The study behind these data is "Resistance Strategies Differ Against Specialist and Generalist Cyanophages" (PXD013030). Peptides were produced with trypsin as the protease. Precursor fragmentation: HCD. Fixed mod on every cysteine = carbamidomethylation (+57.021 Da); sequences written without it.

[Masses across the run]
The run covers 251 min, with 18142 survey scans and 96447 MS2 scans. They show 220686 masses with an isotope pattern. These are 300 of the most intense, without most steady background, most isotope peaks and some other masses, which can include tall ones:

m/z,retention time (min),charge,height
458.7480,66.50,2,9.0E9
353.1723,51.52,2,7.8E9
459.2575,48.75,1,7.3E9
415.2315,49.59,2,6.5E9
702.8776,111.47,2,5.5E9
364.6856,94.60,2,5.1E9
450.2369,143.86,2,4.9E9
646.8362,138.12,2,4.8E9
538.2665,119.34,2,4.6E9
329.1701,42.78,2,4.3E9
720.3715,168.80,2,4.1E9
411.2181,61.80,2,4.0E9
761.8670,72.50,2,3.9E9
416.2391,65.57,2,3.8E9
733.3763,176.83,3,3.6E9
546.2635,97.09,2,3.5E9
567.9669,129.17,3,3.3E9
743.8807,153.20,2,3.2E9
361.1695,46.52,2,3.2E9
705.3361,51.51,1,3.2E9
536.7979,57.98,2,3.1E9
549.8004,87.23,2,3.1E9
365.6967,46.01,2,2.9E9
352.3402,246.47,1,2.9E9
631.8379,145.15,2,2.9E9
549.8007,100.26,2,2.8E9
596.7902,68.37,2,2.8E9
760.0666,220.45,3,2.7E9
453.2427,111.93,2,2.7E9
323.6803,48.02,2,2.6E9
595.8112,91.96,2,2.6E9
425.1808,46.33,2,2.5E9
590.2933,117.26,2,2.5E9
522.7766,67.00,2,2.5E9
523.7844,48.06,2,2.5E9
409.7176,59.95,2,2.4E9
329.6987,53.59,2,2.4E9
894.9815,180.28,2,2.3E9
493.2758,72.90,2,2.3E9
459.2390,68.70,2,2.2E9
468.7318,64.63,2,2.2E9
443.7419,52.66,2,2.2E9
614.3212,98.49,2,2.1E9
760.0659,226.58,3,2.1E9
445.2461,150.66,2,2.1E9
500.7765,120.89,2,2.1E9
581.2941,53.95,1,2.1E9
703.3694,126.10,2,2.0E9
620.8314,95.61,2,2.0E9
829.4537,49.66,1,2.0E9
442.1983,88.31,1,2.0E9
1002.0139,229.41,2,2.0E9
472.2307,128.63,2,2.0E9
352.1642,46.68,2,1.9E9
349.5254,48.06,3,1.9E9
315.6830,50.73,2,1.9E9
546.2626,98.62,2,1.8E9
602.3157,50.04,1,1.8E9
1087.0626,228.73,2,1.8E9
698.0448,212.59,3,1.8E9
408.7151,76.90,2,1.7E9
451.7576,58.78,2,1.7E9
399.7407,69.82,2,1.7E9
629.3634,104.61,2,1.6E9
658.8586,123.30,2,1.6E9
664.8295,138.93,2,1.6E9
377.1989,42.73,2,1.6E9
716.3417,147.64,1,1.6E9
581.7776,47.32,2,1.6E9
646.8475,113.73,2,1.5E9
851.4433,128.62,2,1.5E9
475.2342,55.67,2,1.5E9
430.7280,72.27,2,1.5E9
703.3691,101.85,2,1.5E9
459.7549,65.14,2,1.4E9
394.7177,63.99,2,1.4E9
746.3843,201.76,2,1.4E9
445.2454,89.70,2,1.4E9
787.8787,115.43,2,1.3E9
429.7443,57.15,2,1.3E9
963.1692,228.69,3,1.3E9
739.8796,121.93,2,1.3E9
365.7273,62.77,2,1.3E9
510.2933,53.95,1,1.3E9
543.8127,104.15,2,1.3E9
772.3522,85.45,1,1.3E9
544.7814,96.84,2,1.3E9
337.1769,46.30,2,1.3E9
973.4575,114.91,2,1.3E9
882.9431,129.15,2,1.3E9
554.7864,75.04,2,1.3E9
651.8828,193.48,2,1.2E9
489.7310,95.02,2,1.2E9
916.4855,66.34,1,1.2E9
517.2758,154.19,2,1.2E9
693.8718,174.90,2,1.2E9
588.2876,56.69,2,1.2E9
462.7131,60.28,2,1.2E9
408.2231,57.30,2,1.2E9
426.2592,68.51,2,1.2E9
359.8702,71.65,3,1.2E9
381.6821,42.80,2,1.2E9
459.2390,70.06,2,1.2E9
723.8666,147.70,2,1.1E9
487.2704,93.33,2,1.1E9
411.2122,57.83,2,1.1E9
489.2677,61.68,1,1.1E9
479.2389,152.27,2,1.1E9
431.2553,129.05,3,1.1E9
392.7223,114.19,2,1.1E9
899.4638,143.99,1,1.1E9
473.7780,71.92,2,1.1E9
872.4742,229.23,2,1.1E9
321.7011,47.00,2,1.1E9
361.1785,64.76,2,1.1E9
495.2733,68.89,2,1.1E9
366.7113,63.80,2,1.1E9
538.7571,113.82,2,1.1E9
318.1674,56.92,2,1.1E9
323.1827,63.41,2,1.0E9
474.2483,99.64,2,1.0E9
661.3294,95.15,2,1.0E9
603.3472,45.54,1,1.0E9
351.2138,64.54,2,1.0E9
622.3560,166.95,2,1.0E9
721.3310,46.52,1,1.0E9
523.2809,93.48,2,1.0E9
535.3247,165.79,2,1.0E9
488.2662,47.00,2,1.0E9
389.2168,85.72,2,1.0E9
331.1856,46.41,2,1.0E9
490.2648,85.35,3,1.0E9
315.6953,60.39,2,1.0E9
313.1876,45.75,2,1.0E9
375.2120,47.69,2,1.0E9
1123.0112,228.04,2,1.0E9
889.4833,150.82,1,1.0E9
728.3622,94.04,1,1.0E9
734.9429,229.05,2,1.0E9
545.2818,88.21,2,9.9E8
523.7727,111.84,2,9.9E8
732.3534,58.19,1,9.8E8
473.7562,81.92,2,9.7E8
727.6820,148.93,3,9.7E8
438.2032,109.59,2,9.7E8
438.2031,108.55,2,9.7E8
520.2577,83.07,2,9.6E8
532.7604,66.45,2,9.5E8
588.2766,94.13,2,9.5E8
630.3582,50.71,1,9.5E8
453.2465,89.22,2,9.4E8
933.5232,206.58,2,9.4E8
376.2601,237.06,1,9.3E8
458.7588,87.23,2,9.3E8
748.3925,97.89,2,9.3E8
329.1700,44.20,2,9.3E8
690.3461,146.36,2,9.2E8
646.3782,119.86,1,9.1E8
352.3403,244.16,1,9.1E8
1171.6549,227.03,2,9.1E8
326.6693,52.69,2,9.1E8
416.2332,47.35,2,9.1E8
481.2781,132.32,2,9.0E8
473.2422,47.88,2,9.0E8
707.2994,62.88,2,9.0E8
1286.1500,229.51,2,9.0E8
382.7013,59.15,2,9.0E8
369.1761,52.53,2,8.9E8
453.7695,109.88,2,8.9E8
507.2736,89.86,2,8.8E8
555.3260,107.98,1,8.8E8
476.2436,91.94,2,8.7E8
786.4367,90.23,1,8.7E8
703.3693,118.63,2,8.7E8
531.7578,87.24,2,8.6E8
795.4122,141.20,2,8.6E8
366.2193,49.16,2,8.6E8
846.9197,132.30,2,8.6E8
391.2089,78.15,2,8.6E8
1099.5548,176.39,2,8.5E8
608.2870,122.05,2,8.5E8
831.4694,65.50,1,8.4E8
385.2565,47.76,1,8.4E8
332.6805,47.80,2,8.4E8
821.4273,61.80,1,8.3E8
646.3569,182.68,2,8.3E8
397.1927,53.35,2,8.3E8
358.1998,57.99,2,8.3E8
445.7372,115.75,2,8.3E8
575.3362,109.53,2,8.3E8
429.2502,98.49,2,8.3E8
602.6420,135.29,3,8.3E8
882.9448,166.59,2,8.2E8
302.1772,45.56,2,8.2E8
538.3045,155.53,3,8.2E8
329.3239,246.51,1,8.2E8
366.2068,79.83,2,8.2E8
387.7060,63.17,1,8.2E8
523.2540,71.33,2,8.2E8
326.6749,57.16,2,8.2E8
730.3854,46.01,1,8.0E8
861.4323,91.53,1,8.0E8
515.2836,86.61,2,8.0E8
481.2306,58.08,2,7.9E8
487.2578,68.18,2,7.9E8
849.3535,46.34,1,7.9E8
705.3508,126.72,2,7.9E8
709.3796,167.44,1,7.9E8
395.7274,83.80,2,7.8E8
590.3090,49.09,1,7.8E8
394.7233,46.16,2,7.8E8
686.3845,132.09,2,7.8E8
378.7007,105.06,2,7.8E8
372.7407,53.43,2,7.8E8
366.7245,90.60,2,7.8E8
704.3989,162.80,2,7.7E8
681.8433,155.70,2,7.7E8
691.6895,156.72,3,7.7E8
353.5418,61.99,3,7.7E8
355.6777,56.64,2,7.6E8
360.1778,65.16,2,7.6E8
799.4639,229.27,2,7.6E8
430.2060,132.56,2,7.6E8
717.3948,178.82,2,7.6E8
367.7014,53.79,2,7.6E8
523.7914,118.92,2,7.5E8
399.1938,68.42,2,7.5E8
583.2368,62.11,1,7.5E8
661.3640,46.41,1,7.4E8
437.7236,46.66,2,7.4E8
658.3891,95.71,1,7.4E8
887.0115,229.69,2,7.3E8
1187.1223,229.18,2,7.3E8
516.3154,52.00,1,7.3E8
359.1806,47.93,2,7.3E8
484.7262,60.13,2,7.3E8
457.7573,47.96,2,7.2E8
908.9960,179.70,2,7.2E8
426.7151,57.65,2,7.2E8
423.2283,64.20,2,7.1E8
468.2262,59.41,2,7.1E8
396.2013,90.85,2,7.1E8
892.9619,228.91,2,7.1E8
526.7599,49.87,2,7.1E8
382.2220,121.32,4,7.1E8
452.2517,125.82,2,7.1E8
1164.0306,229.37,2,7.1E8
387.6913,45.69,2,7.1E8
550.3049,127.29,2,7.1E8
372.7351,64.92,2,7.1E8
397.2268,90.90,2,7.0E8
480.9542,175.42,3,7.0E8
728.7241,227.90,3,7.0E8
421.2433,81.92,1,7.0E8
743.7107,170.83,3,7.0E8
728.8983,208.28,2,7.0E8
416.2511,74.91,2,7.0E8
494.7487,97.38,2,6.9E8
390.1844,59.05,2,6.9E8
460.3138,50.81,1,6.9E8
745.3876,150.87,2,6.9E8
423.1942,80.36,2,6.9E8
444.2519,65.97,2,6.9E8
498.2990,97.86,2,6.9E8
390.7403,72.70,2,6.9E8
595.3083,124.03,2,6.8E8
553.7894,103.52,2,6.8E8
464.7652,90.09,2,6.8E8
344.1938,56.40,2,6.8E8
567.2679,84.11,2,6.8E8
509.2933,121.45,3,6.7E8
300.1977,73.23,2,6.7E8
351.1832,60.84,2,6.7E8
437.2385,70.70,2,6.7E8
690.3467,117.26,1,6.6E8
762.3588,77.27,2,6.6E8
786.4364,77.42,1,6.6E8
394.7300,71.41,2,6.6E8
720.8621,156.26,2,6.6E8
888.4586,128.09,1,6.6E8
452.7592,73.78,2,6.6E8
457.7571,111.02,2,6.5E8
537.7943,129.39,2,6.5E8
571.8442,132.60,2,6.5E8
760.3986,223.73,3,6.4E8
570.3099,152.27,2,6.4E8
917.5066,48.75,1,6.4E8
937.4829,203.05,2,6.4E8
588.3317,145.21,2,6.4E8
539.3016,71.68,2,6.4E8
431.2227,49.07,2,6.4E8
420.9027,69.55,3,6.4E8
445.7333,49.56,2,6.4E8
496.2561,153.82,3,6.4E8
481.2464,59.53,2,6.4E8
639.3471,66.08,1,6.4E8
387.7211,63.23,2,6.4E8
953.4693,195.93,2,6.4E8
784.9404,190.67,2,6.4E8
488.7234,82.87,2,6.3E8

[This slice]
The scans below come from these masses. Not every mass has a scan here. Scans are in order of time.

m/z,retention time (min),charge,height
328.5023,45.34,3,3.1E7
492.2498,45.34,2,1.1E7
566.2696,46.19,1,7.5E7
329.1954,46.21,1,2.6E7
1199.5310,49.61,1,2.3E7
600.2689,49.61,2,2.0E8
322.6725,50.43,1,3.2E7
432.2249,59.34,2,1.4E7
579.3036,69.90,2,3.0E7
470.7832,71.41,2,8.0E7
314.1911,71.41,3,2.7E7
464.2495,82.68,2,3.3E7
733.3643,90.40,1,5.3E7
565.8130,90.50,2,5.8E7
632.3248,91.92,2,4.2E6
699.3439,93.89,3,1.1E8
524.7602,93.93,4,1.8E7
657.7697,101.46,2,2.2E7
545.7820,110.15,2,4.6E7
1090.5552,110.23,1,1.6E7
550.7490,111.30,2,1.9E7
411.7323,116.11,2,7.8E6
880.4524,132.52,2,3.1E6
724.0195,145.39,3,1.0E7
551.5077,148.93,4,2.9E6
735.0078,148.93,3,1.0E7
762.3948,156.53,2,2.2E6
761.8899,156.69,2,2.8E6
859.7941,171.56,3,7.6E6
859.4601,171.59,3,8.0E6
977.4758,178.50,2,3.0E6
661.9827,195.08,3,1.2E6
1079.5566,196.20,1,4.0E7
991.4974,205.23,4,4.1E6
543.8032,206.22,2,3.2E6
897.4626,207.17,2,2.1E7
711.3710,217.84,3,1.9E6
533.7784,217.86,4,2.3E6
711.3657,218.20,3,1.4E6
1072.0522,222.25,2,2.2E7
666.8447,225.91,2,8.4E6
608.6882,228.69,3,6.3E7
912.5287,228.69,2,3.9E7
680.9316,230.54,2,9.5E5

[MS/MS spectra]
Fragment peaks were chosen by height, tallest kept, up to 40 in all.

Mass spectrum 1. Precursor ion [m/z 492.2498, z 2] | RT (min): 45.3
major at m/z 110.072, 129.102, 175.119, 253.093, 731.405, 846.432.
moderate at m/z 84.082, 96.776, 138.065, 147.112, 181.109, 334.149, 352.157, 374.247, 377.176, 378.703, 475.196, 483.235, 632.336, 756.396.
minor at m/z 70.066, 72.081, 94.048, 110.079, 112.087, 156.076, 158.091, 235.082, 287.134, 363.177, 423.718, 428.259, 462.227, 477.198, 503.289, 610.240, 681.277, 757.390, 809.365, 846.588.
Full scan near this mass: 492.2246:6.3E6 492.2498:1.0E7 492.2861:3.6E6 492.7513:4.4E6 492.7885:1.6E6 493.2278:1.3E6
Match: HDVEEAKR [high]
Ions assigned: immonium V = 72.081; immonium K-NH3 = 84.082; immonium H = 110.072; immonium R-NH3 = 112.087; y1-NH3 = 158.091; y1 = 175.119; b2-H2O = 235.082; b2 = 253.093; b3-H2O = 334.149; b3 = 352.157; y3 = 374.247; y7^2 = 423.718; p-H2O^2 = 483.235; y4 = 503.289; b5 = 610.240; y5 = 632.336; b6 = 681.277; y6 = 731.405; b7 = 809.365; y7 = 846.432

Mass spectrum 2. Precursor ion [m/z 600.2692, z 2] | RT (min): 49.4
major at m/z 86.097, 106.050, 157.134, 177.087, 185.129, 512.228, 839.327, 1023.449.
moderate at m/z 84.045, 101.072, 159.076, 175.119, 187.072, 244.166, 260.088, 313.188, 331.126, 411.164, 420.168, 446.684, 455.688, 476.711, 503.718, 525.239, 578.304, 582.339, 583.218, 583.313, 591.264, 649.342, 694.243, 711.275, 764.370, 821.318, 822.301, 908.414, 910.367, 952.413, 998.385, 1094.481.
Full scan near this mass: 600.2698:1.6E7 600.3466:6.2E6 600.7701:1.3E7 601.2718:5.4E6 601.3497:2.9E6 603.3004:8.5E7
Match: ALQQHADSENS [fairly high]
Ions assigned: immonium E-H2O = 84.045; immonium L/I = 86.097; immonium Q = 101.072; y1 = 106.050; a2 = 157.134; b2 = 185.129; b3 = 313.188; y3-H2O = 331.126; internal HADS = 411.164; b5 = 578.304; p-H2O^2 = 591.264; b6 = 649.342; b7 = 764.370; y9-NH3 = 998.385; b10 = 1094.481

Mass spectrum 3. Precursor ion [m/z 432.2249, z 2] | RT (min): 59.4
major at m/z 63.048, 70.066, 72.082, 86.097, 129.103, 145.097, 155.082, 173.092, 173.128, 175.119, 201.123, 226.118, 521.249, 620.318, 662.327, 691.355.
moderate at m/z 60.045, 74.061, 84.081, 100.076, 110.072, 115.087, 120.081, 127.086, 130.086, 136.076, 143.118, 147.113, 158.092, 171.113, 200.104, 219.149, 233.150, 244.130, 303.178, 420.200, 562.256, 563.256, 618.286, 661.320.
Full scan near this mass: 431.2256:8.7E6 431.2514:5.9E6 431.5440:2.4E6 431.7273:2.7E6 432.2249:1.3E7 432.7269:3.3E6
Match: ATAVTMNR [high]
Ions assigned: immonium V = 72.082; immonium T = 74.061; internal AV-CO = 143.118; a2 = 145.097; b2-H2O = 155.082; y1-NH3 = 158.092; internal AV = 171.113; b2 = 173.092; internal VT-CO = 173.128; y1 = 175.119; internal VT = 201.123; b3-H2O = 226.118; b3 = 244.130; y3 = 420.200; y4 = 521.249; y5 = 620.318; y6 = 691.355

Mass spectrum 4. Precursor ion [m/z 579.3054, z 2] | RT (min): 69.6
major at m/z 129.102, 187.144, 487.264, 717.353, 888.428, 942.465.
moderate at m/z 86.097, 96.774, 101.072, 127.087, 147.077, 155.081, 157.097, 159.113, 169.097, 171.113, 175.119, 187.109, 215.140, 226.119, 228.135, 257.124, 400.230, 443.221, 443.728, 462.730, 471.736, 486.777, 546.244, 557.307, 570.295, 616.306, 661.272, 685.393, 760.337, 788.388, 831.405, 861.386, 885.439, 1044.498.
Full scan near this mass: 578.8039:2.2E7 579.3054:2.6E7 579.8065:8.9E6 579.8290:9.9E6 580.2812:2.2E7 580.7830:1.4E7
Match: IGVGGGGSNAVNR [fairly high]
Ions assigned: immonium L/I = 86.097; b2 = 171.113; y1 = 175.119; p-H2O^2 = 570.295; y9 = 831.405; y10 = 888.428

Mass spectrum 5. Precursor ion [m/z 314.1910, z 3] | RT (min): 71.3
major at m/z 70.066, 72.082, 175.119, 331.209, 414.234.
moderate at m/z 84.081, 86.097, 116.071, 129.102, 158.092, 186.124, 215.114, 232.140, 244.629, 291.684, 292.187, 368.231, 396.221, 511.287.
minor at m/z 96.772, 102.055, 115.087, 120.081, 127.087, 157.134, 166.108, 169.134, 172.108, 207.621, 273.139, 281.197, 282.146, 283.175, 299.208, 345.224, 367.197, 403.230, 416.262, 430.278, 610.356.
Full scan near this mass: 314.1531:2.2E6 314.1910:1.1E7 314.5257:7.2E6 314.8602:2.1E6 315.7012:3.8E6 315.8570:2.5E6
Match: GKLDPVVGR [high]
Ions assigned: immonium P = 70.066; immonium V = 72.082; immonium K-NH3 = 84.081; immonium L/I = 86.097; y1-NH3 = 158.092; y3^2 = 166.108; y1 = 175.119; b2 = 186.124; b4^2 = 207.621; y2-NH3 = 215.114; y2 = 232.140; b3-H2O = 281.197; b3 = 299.208; y3 = 331.209; b4-H2O = 396.221; b4 = 414.234; y4 = 430.278; b5 = 511.287; b6 = 610.356

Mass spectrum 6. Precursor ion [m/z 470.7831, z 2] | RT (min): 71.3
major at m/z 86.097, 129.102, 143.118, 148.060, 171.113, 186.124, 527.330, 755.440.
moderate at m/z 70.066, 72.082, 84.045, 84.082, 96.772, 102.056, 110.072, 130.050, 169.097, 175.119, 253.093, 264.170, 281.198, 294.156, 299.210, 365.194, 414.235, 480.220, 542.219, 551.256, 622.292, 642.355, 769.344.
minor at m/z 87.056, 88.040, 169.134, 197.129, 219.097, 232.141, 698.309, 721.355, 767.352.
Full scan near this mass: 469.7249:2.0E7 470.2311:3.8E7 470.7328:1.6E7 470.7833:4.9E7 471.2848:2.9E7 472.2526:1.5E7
Same neutral mass as scan 5, in a different charge state and at about the same time. The peaks in common include scan 5's b2, b3, b4, y1 and y2.
Match: GKLDPVVGR [high]
Ions assigned: immonium P = 70.066; immonium V = 72.082; immonium K-NH3 = 84.082; immonium L/I = 86.097; immonium D = 88.040; b2-NH3 = 169.097; internal PV-CO = 169.134; y1 = 175.119; b2 = 186.124; internal PV = 197.129; y2 = 232.141; y5^2 = 264.170; b3-H2O = 281.198; b3 = 299.210; b4 = 414.235; y5 = 527.330; y6 = 642.355; y7 = 755.440

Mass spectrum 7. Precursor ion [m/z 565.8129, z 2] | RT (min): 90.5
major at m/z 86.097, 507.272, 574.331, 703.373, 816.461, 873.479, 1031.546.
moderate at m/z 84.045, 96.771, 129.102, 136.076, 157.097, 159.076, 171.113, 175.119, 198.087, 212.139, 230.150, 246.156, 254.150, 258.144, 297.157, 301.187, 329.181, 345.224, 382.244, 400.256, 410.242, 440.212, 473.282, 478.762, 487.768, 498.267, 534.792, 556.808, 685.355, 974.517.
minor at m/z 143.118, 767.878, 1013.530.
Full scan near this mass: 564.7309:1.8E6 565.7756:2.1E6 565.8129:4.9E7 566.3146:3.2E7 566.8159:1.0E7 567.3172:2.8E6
Match: VGTGLETQVAR [high]
Ions assigned: immonium E-H2O = 84.045; immonium L/I = 86.097; a2 = 129.102; internal GL-CO = 143.118; b2 = 157.097; internal GT = 159.076; internal GL = 171.113; y1 = 175.119; a3 = 230.150; y2 = 246.156; b3 = 258.144; b4-H2O = 297.157; internal TQV = 329.181; y3 = 345.224; b5-H2O = 410.242; y4 = 473.282; y9-H2O^2 = 478.762; y9^2 = 487.768; y10-H2O^2 = 507.272; p-H2O^2 = 556.808; y5 = 574.331; y6 = 703.373; y7 = 816.461; y8 = 873.479; y9 = 974.517; y10-H2O = 1013.530; y10 = 1031.546

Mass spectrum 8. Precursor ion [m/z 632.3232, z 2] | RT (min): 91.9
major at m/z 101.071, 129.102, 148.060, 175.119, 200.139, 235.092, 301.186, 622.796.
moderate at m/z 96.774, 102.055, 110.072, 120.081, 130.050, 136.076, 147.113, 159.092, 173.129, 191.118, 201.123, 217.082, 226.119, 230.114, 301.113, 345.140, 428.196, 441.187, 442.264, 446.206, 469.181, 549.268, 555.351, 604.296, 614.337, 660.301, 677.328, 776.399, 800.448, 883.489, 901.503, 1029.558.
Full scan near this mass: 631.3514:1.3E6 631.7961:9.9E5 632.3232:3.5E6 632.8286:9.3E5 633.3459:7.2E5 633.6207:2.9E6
Match: AKIELSSATQSE [high]
Ions assigned: immonium Q = 101.071; immonium E = 102.055; y1-H2O = 130.050; y1 = 148.060; b2 = 200.139; y2-H2O = 217.082; y2 = 235.092; y3-H2O = 345.140; b4 = 442.264; b5 = 555.351; b8 = 800.448; b9-H2O = 883.489; b9 = 901.503; b10 = 1029.558

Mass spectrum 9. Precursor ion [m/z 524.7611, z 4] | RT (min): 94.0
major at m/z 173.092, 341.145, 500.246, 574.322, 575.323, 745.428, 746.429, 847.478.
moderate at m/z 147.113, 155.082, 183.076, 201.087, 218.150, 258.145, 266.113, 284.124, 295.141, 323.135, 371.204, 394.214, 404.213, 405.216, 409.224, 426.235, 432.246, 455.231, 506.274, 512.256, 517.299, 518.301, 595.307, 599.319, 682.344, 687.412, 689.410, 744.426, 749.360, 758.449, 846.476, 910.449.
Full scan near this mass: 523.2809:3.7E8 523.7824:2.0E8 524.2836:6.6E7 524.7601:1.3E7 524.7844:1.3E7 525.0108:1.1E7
Match: RVDEVNEESKEVSYGVEK [fairly high]
Ions assigned: y1 = 147.113; y2-H2O = 258.145; b3 = 371.204; y4 = 432.246; b4 = 500.246; y5 = 595.307; b5 = 599.319; y6 = 682.344; y13^2 = 749.360; y8 = 910.449

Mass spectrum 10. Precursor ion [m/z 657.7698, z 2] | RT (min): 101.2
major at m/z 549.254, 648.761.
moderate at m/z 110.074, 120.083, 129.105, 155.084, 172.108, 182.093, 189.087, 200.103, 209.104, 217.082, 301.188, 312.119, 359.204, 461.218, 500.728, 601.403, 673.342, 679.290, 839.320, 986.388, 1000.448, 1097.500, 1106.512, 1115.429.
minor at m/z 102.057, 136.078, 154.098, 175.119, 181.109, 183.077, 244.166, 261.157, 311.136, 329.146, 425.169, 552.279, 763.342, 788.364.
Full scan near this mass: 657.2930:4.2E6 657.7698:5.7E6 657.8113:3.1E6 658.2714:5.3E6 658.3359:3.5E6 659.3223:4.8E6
Match: QAEFCSMCGPK [high]
Ions assigned: immonium F = 120.083; a2 = 172.108; b2-H2O = 182.093; b2-NH3 = 183.077; b2 = 200.103; y2 = 244.166; y3 = 301.188; b3-H2O = 311.136; b3-NH3 = 312.119; b3 = 329.146; y4 = 461.218; p-H2O^2 = 648.761; y6 = 679.290; y7 = 839.320; y8 = 986.388; y9 = 1115.429

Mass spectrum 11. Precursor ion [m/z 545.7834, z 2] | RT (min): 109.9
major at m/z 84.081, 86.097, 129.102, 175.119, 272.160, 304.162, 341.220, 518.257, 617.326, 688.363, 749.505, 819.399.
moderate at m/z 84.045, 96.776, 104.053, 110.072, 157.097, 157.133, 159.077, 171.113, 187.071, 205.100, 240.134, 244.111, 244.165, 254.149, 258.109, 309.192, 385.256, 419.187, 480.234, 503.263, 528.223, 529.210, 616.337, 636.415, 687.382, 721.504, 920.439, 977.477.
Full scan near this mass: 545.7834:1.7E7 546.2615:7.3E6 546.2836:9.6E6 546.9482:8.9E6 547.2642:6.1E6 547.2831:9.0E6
Match: LGTMAVVDER [high]
Ions assigned: immonium E-H2O = 84.045; immonium L/I = 86.097; immonium M = 104.053; internal GT = 159.077; b2 = 171.113; y1 = 175.119; a3 = 244.165; b3-H2O = 254.149; b3 = 272.160; y2 = 304.162; y3 = 419.187; y9-H2O^2 = 480.234; y4 = 518.257; y5 = 617.326; y6 = 688.363; y7 = 819.399; y9 = 977.477

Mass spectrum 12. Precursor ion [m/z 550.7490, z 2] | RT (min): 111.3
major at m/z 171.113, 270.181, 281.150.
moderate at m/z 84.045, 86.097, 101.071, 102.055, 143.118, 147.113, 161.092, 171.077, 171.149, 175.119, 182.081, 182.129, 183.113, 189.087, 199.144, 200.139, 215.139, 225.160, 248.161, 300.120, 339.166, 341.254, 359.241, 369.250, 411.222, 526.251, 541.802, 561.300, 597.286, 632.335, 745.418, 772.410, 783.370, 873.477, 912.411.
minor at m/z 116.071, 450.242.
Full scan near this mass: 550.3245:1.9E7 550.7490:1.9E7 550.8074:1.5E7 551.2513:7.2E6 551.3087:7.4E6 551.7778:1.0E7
Match: TSEWADYTK [high]
Ions assigned: immonium E-H2O = 84.045; immonium E = 102.055; y1 = 147.113; a2 = 161.092; b2-H2O = 171.077; b2 = 189.087; y2 = 248.161; b3-H2O = 300.120; y3 = 411.222; y4 = 526.251; y5 = 597.286; y6 = 783.370; y7 = 912.411

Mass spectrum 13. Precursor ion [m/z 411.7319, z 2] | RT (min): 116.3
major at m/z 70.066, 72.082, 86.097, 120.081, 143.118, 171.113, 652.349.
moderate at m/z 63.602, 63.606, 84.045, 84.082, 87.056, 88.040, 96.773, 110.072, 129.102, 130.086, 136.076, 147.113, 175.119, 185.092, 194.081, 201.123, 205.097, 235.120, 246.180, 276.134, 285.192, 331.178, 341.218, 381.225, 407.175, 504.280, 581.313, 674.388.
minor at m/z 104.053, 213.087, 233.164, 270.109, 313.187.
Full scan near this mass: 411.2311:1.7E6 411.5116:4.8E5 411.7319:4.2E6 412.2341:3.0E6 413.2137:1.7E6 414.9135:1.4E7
Match: AVAGFMVK [high]
Ions assigned: immonium V = 72.082; immonium K-NH3 = 84.082; immonium M = 104.053; immonium F = 120.081; y1-H2O = 129.102; y1-NH3 = 130.086; a2 = 143.118; y1 = 147.113; b2 = 171.113; internal GF = 205.097; y2 = 246.180; internal AGF = 276.134; internal AGFM = 407.175; y5 = 581.313; y6 = 652.349

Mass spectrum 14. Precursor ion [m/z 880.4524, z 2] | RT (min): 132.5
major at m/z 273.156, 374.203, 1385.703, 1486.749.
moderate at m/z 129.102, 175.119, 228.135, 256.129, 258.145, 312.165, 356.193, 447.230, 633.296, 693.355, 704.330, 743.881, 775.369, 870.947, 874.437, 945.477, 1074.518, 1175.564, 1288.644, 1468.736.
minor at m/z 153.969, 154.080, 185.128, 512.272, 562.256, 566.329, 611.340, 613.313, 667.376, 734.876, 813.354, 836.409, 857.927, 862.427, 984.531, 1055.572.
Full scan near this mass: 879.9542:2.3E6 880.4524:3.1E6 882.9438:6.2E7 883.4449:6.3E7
Match: MK[Methyl]TPLTEAVAAADSQGR [fairly high]
Ions assigned: y1 = 175.119; y4 = 447.230; internal PLTEA = 512.272; y5 = 562.256; internal PLTEAV = 611.340; y6 = 633.296; y14^2 = 693.355; y7 = 704.330; y15-H2O^2 = 734.876; y15^2 = 743.881; y8 = 775.369; y9 = 874.437; y10 = 945.477; y11 = 1074.518; y12 = 1175.564; y13 = 1288.644; y14 = 1385.703; y15-H2O = 1468.736; y15 = 1486.749

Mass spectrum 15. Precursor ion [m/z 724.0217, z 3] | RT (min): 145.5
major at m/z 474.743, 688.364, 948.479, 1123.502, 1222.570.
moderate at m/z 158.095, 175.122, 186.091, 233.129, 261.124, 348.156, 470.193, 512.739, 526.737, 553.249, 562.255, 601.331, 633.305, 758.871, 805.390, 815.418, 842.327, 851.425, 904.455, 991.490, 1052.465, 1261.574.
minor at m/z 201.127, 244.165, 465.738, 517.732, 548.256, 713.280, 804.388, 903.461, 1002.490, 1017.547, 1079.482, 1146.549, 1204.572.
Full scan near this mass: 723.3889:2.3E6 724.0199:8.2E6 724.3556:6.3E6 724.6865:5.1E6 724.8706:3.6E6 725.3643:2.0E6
Match: KAASFGMAGEEVDGM[Oxidation]DVLAVR with an M+1 precursor [low]
Ions assigned: y1-NH3 = 158.095; y1 = 175.122; y15^2 = 804.388; y9 = 991.490; b11 = 1079.482

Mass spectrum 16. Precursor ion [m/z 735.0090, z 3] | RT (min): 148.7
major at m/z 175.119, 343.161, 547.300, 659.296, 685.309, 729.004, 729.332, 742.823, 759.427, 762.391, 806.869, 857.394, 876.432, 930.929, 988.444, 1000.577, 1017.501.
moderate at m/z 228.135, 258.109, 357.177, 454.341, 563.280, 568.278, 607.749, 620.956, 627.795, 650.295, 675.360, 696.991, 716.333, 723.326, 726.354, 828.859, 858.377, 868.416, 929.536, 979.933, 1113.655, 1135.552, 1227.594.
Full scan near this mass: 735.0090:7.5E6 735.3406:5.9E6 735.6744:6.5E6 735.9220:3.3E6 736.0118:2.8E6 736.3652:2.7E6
Match: GGLDFTKDDENINSQPFQR and a sodium ion in place of a proton (+21.982 Da), position not fixed by the fragments [fairly high]
Ions assigned: y1 = 175.119; b3 = 228.135; b4 = 343.161; y4 = 547.300; b11^2 = 607.749; y10^2 = 627.795; y16^3 = 659.296; y5 = 675.360; y11^2 = 685.309; y17^3 = 696.991; p-H2O^3 = 729.004; p-NH3^3 = 729.332; y12^2 = 742.823; y6 = 762.391; y13^2 = 806.869; b15^2 = 828.859; y14^2 = 857.394; y7 = 876.432; y15^2 = 930.929; y16-NH3^2 = 979.933; y16^2 = 988.444

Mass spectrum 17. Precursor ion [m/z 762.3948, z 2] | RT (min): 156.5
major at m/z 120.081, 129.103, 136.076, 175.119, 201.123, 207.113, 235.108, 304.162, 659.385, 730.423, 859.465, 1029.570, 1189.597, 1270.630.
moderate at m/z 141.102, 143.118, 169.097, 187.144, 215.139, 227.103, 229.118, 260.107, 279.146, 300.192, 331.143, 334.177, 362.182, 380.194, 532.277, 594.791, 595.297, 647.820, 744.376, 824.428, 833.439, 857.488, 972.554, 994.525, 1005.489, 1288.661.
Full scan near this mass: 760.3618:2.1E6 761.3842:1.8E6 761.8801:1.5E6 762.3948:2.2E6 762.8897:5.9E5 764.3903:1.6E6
Match: AYVCGLEAGNSLLR with an M+1 precursor [high]
Ions assigned: immonium Y = 136.076; y1 = 175.119; internal SL = 201.123; a2 = 207.113; b2 = 235.108; internal VC = 260.107; internal CGL = 331.143; b3 = 334.177; y6 = 659.385; y7 = 730.423; y8 = 859.465; y9 = 972.554; y10 = 1029.570; y11 = 1189.597; y12 = 1288.661

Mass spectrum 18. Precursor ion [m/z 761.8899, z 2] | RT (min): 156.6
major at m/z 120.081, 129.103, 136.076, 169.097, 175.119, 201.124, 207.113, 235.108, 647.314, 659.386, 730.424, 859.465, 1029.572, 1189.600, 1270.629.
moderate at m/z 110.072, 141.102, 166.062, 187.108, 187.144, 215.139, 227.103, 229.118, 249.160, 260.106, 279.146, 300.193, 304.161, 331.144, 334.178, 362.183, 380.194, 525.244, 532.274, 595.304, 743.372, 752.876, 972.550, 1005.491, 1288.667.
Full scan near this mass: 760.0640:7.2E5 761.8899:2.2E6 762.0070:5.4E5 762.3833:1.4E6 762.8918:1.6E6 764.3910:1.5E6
Match: AYVCGLEAGNSLLR [high]
Ions assigned: immonium Y = 136.076; y1 = 175.119; internal SL = 201.124; a2 = 207.113; b2 = 235.108; internal VC = 260.106; internal CGL = 331.144; b3 = 334.178; y11^2 = 595.304; y6 = 659.386; y7 = 730.424; y8 = 859.465; y9 = 972.550; y10 = 1029.572; y11 = 1189.600; y12 = 1288.667

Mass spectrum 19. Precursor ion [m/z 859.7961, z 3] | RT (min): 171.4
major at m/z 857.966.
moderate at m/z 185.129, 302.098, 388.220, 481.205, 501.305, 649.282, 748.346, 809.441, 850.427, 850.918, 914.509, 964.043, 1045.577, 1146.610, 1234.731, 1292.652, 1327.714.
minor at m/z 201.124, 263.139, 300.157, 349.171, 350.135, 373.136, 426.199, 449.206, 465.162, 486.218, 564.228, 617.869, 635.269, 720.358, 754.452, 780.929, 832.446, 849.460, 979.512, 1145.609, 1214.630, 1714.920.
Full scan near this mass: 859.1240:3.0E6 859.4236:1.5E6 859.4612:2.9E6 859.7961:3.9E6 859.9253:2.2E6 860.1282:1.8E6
Match: ALDGEYVLPGPGGDPIRNPGVLPSGK with an M+2 precursor [fairly high]
Ions assigned: b2 = 185.129; internal YV = 263.139; b3 = 300.157; internal DGE = 302.098; internal GEY = 350.135; y4 = 388.220; internal GEYV = 449.206; internal DGEY = 465.162; internal PGPGGD = 481.205; b5 = 486.218; y5 = 501.305; y12^2 = 617.869; b6 = 649.282; a7 = 720.358; b7 = 748.346; y8 = 754.452; y16^2 = 780.929; y17^2 = 809.441; y18-NH3^2 = 849.460; y18^2 = 857.966; y19^2 = 914.509; y20^2 = 964.043; y21^2 = 1045.577; y12 = 1234.731; y18 = 1714.920

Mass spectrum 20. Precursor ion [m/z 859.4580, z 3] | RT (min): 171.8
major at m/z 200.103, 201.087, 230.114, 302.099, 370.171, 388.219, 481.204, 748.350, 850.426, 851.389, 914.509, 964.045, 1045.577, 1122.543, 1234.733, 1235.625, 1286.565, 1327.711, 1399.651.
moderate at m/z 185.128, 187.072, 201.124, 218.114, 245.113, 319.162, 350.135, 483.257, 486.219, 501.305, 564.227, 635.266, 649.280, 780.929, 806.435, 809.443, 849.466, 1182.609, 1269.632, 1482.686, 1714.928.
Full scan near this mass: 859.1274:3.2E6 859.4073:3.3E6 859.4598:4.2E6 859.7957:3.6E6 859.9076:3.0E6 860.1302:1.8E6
Match: ALDGEYVLPGPGGDPIRNPGVLPSGK with an M+1 precursor [fairly high]
Ions assigned: b2 = 185.128; internal DGE = 302.099; internal GEY = 350.135; y4 = 388.219; internal PGPGGD = 481.204; b5 = 486.219; y5 = 501.305; b6 = 649.280; b7 = 748.350; y16^2 = 780.929; y17^2 = 809.443; y19^2 = 914.509; y20^2 = 964.045; y21^2 = 1045.577; y12 = 1234.733; y18 = 1714.928

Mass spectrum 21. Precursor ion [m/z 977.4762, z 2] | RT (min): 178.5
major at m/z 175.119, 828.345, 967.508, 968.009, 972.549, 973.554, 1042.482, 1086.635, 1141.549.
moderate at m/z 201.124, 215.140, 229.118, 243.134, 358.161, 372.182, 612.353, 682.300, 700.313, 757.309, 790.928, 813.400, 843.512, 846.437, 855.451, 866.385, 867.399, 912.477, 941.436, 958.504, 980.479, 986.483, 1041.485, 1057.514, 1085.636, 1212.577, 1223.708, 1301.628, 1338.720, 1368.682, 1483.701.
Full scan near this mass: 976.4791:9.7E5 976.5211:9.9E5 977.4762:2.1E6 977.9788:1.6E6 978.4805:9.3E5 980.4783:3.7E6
Match: IDIEDGGIVTIASHDGAAAE [fairly high]
Ions assigned: a2 = 201.124; b2 = 229.118; internal DIE = 358.161; b7-H2O = 682.300; b7 = 700.313; y8 = 757.309; b8 = 813.400; y9 = 828.345; b9 = 912.477; y10 = 941.436; y11 = 1042.482; y12 = 1141.549; y15 = 1368.682; y16 = 1483.701

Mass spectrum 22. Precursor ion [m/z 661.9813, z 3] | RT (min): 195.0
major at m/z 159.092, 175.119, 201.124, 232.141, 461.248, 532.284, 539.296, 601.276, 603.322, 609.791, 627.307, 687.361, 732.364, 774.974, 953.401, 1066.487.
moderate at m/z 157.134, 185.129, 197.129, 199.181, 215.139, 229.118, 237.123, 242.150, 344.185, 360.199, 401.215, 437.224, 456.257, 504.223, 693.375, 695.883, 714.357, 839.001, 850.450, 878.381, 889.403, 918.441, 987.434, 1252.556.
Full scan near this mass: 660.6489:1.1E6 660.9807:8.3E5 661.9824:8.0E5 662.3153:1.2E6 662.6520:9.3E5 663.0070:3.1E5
Match: EREM[Oxidation]IYDLWEAATGQR [high]
Ions assigned: immonium W = 159.092; y1 = 175.119; internal DL-CO = 201.124; internal DL = 229.118; y3 = 360.199; y4 = 461.248; y5 = 532.284; y6 = 603.322; y7-H2O = 714.357; y7 = 732.364; b7-CH4SO = 889.403; y8 = 918.441; b7 = 953.401; b8 = 1066.487; b9 = 1252.556

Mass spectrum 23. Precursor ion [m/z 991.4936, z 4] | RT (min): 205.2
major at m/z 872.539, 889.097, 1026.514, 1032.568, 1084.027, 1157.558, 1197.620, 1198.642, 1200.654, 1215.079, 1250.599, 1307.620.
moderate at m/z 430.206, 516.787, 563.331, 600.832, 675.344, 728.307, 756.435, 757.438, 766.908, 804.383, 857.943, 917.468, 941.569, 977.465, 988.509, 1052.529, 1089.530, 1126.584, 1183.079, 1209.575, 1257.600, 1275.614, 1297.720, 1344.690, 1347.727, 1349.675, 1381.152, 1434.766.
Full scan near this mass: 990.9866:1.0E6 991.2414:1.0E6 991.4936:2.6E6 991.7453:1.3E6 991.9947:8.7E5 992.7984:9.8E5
Match: AIQLHPLVCPAFNADFDGDQM[Oxidation]AVHVPLAIEAQTEAR with an M+2 precursor [fairly high]
Ions assigned: internal PAFN = 430.206; b9^2 = 516.787; b5 = 563.331; b11^2 = 600.832; y6 = 675.344; b7-NH3 = 756.435; b7-NH3 M+1 = 757.438; b14^2 = 766.908; y7 = 804.383; b8 = 872.539; y8 = 917.468; y9 = 988.509; y19^2 = 1026.514; b9 = 1032.568; y20^2 = 1084.027; y21^2 = 1157.558; y22-CH4SO^2 = 1183.079; y11 = 1198.642; b11 = 1200.654; y22^2 = 1215.079; y23^2 = 1250.599; y24-CH4SO^2 = 1275.614; y12 = 1297.720; y24^2 = 1307.620; b12 = 1347.727; y25^2 = 1381.152; y13 = 1434.766

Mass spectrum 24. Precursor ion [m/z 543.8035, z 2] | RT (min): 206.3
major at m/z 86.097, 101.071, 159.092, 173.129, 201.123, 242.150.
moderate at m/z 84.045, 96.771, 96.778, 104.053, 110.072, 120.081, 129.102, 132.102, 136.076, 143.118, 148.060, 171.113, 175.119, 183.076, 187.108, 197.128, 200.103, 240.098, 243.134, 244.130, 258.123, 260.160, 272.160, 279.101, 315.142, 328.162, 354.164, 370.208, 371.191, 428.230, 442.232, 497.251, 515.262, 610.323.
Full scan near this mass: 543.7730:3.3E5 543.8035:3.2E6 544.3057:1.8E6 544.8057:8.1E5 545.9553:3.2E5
Match: SIAWGIAQQL [high]
Ions assigned: immonium Q-NH3 = 84.045; immonium L/I = 86.097; immonium Q = 101.071; y1 = 132.102; internal GI-CO = 143.118; immonium W = 159.092; internal GI = 171.113; a2 = 173.129; internal AQ = 200.103; b2 = 201.123; y2-H2O = 242.150; y2-NH3 = 243.134; internal AW = 258.123; y2 = 260.160; b3 = 272.160; internal AQQ = 328.162; y3-H2O = 370.208; y3-NH3 = 371.191; internal IAWG = 428.230; y4-NH3 = 442.232; b5-H2O = 497.251; b5 = 515.262

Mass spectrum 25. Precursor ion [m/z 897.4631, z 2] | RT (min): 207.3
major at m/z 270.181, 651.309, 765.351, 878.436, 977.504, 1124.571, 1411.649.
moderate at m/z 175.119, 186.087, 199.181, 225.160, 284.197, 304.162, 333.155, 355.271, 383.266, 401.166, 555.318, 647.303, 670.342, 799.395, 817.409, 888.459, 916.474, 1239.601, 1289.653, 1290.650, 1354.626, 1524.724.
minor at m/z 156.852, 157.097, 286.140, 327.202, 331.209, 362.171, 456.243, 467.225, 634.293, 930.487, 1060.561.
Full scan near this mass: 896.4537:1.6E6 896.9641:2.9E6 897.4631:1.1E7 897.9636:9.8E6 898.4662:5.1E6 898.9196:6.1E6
Match: VGLLGDDFVLNPSYRE [high]
Ions assigned: b2 = 157.097; b3 = 270.181; internal GLL = 284.197; internal LGD = 286.140; y2 = 304.162; internal VLN = 327.202; a4 = 355.271; internal DFV = 362.171; b4 = 383.266; internal LGDD = 401.166; y3 = 467.225; b6 = 555.318; y5 = 651.309; b7 = 670.342; y6 = 765.351; b8-H2O = 799.395; b8 = 817.409; y7 = 878.436; p-H2O^2 = 888.459; b9 = 916.474; y8 = 977.504; y9 = 1124.571; y10 = 1239.601; y11 = 1354.626; y12 = 1411.649; y13 = 1524.724

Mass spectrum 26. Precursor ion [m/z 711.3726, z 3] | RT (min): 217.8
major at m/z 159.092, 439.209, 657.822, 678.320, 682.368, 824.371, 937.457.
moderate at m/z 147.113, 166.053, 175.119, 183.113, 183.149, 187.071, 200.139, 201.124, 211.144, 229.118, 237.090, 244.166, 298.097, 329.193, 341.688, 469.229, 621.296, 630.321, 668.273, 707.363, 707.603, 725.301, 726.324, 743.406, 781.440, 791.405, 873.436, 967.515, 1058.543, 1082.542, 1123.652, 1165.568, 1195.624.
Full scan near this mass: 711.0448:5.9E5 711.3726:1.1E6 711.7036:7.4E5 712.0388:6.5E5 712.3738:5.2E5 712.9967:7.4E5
Match: CHAEGLGVIIDWVPGHFPK [very low]; alternatively CHAEGIGVIIDWVPGHFPK [very low]; alternatively CHAEGIGVILDWVPGHFPK [very low]
Ions assigned for the first candidate: y1 = 147.113; immonium W = 159.092; internal EG = 187.071; internal ID-CO = 201.124; internal ID = 229.118; y2 = 244.166; b2 = 298.097; y6^2 = 341.688; internal PGHF = 439.209; b9^2 = 469.229; y6 = 682.368; b7 = 725.301; y7 = 781.440; b8 = 824.371; b9 = 937.457; y8 = 967.515; y9 = 1082.542; b11 = 1165.568; y10 = 1195.624

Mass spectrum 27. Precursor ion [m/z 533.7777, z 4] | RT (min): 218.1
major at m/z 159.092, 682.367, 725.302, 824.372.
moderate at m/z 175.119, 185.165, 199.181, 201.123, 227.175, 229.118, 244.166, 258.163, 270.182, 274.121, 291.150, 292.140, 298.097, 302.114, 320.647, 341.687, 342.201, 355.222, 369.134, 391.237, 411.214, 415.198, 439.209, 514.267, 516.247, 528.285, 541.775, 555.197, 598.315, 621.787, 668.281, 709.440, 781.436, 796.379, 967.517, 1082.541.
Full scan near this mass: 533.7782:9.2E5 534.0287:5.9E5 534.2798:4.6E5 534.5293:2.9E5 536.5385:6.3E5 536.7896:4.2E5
Match: CHAEGLGVIIDWVPGHFPK [very low]; alternatively CHAEGIGVIIDWVPGHFPK [very low]; alternatively CHAEGIGVILDWVPGHFPK [very low]
Ions assigned for the first candidate: immonium W = 159.092; internal II-CO = 199.181; internal ID-CO = 201.123; internal II = 227.175; internal ID = 229.118; y2 = 244.166; internal LGV = 270.182; internal DW-CO = 274.121; internal PGH = 292.140; b2 = 298.097; internal DW = 302.114; y6^2 = 341.687; internal IID = 342.201; b3 = 369.134; y3 = 391.237; internal IDW = 415.198; internal PGHF = 439.209; internal IDWV = 514.267; internal IIDW = 528.285; y9^2 = 541.775; b5 = 555.197; y10^2 = 598.315; b6 = 668.281; y6 = 682.367; b7 = 725.302; y7 = 781.436; a8 = 796.379; b8 = 824.372; y8 = 967.517; y9 = 1082.541

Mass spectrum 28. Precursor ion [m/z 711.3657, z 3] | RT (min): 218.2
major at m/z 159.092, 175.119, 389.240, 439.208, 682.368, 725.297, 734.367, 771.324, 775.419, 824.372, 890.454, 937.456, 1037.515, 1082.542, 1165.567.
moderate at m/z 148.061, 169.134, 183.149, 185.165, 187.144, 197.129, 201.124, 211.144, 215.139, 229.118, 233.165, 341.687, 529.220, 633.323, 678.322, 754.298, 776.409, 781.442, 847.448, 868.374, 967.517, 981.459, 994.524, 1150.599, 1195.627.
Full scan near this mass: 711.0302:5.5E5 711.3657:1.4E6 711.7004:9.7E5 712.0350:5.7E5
Match: CHAEGLGVIIDWVPGHFPK [very low]; alternatively CHAEGIGVIIDWVPGHFPK [very low]; alternatively CHAEGIGVILDWVPGHFPK [very low]
Ions assigned for the first candidate: immonium W = 159.092; y6^2 = 341.687; internal PGHF = 439.208; y6 = 682.368; b7 = 725.297; y7 = 781.442; b8 = 824.372; b9 = 937.456; y8 = 967.517; y9 = 1082.542; b11 = 1165.567; y10 = 1195.627

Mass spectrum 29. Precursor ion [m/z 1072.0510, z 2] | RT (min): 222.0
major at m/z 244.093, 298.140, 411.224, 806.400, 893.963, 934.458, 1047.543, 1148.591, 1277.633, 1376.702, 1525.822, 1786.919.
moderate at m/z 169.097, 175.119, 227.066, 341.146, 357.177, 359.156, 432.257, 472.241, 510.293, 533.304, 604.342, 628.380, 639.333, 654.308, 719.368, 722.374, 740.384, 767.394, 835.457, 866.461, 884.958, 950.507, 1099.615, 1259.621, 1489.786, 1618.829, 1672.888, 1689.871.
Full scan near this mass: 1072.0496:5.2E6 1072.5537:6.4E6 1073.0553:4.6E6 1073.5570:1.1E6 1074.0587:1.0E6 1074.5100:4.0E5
Match: not identified

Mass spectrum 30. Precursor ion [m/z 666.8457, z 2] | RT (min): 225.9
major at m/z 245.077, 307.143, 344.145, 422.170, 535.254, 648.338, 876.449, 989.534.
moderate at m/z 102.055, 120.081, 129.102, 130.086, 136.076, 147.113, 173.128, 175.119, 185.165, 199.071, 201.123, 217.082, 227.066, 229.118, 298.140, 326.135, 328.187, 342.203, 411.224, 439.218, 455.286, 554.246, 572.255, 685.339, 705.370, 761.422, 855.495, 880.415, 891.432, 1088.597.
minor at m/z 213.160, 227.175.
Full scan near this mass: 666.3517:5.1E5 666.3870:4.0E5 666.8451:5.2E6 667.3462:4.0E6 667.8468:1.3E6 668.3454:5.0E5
Match: no reliable match

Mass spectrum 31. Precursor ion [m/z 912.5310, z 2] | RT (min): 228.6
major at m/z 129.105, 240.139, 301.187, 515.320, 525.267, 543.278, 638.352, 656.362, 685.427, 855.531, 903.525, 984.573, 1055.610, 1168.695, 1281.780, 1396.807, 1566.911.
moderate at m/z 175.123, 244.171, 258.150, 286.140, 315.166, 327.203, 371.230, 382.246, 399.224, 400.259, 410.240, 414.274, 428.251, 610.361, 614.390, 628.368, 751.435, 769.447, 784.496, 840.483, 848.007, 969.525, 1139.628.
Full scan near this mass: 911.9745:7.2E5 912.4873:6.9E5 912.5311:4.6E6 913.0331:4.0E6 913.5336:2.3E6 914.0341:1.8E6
Match: EKGIDILAEAVAVTLGPK [high]
Ions assigned: internal GID = 286.140; y3 = 301.187; b3 = 315.166; internal VAVT = 371.230; internal GIDI = 399.224; a4 = 400.259; b4-H2O = 410.240; y4 = 414.274; b4 = 428.251; y5 = 515.320; b5-H2O = 525.267; b5 = 543.278; y6 = 614.390; a6 = 628.368; b6-H2O = 638.352; b6 = 656.362; y7 = 685.427; b7-H2O = 751.435; b7 = 769.447; y8 = 784.496; b8 = 840.483; y17^2 = 848.007; y9 = 855.531; p-H2O^2 = 903.525; b9 = 969.525; y10 = 984.573; y11 = 1055.610; b11 = 1139.628; y12 = 1168.695; y13 = 1281.780; y14 = 1396.807; y16 = 1566.911

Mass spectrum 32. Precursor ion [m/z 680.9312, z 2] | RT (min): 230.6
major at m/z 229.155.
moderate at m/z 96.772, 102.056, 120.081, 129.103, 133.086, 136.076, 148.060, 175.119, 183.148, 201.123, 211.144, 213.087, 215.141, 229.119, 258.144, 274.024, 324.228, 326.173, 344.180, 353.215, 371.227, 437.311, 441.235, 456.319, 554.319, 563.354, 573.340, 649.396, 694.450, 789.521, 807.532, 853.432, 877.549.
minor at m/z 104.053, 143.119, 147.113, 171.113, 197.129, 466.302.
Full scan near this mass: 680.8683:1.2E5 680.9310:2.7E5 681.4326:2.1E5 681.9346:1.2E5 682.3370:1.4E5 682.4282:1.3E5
Match: unknown

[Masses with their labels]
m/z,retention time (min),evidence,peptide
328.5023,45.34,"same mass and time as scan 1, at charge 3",HDVEEAKR
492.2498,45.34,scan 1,HDVEEAKR
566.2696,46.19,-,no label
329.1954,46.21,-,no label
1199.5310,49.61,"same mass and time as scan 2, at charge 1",ALQQHADSENS
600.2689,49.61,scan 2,ALQQHADSENS
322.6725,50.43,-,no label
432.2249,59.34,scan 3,ATAVTMNR
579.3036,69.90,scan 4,IGVGGGGSNAVNR
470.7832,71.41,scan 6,GKLDPVVGR
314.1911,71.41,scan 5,GKLDPVVGR
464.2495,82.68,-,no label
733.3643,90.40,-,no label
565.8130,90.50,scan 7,VGTGLETQVAR
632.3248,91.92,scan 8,AKIELSSATQSE
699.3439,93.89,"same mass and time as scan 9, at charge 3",RVDEVNEESKEVSYGVEK
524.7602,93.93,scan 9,RVDEVNEESKEVSYGVEK
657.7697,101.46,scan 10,QAEFCSMCGPK
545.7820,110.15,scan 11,LGTMAVVDER
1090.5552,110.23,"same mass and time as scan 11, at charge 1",LGTMAVVDER
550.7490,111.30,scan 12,TSEWADYTK
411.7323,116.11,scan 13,AVAGFMVK
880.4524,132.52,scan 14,MK[Methyl]TPLTEAVAAADSQGR
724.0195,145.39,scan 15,KAASFGMAGEEVDGM[Oxidation]DVLAVR with an M+1 precursor (only a guess)
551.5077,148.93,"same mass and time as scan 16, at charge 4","GGLDFTKDDENINSQPFQR, carrying a sodium ion in place of a proton (+21.982 Da) at an undetermined site"
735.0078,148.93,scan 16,"GGLDFTKDDENINSQPFQR, carrying a sodium ion in place of a proton (+21.982 Da) at an undetermined site"
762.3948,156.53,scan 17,AYVCGLEAGNSLLR with an M+1 precursor
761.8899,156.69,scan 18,AYVCGLEAGNSLLR
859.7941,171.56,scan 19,ALDGEYVLPGPGGDPIRNPGVLPSGK with an M+2 precursor
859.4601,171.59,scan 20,ALDGEYVLPGPGGDPIRNPGVLPSGK with an M+1 precursor
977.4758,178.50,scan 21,IDIEDGGIVTIASHDGAAAE
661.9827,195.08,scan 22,EREM[Oxidation]IYDLWEAATGQR
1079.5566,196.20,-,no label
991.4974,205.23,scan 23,AIQLHPLVCPAFNADFDGDQM[Oxidation]AVHVPLAIEAQTEAR with an M+2 precursor
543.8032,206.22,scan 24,SIAWGIAQQL
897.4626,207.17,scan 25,VGLLGDDFVLNPSYRE
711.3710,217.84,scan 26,CHAEGLGVIIDWVPGHFPK (I or L uncertain)
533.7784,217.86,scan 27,CHAEGLGVIIDWVPGHFPK (I or L uncertain)
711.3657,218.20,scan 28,CHAEGLGVIIDWVPGHFPK (I or L uncertain)
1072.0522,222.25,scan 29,no label
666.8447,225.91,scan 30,no label
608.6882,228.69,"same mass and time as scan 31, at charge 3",EKGIDILAEAVAVTLGPK
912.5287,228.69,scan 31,EKGIDILAEAVAVTLGPK
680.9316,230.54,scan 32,no label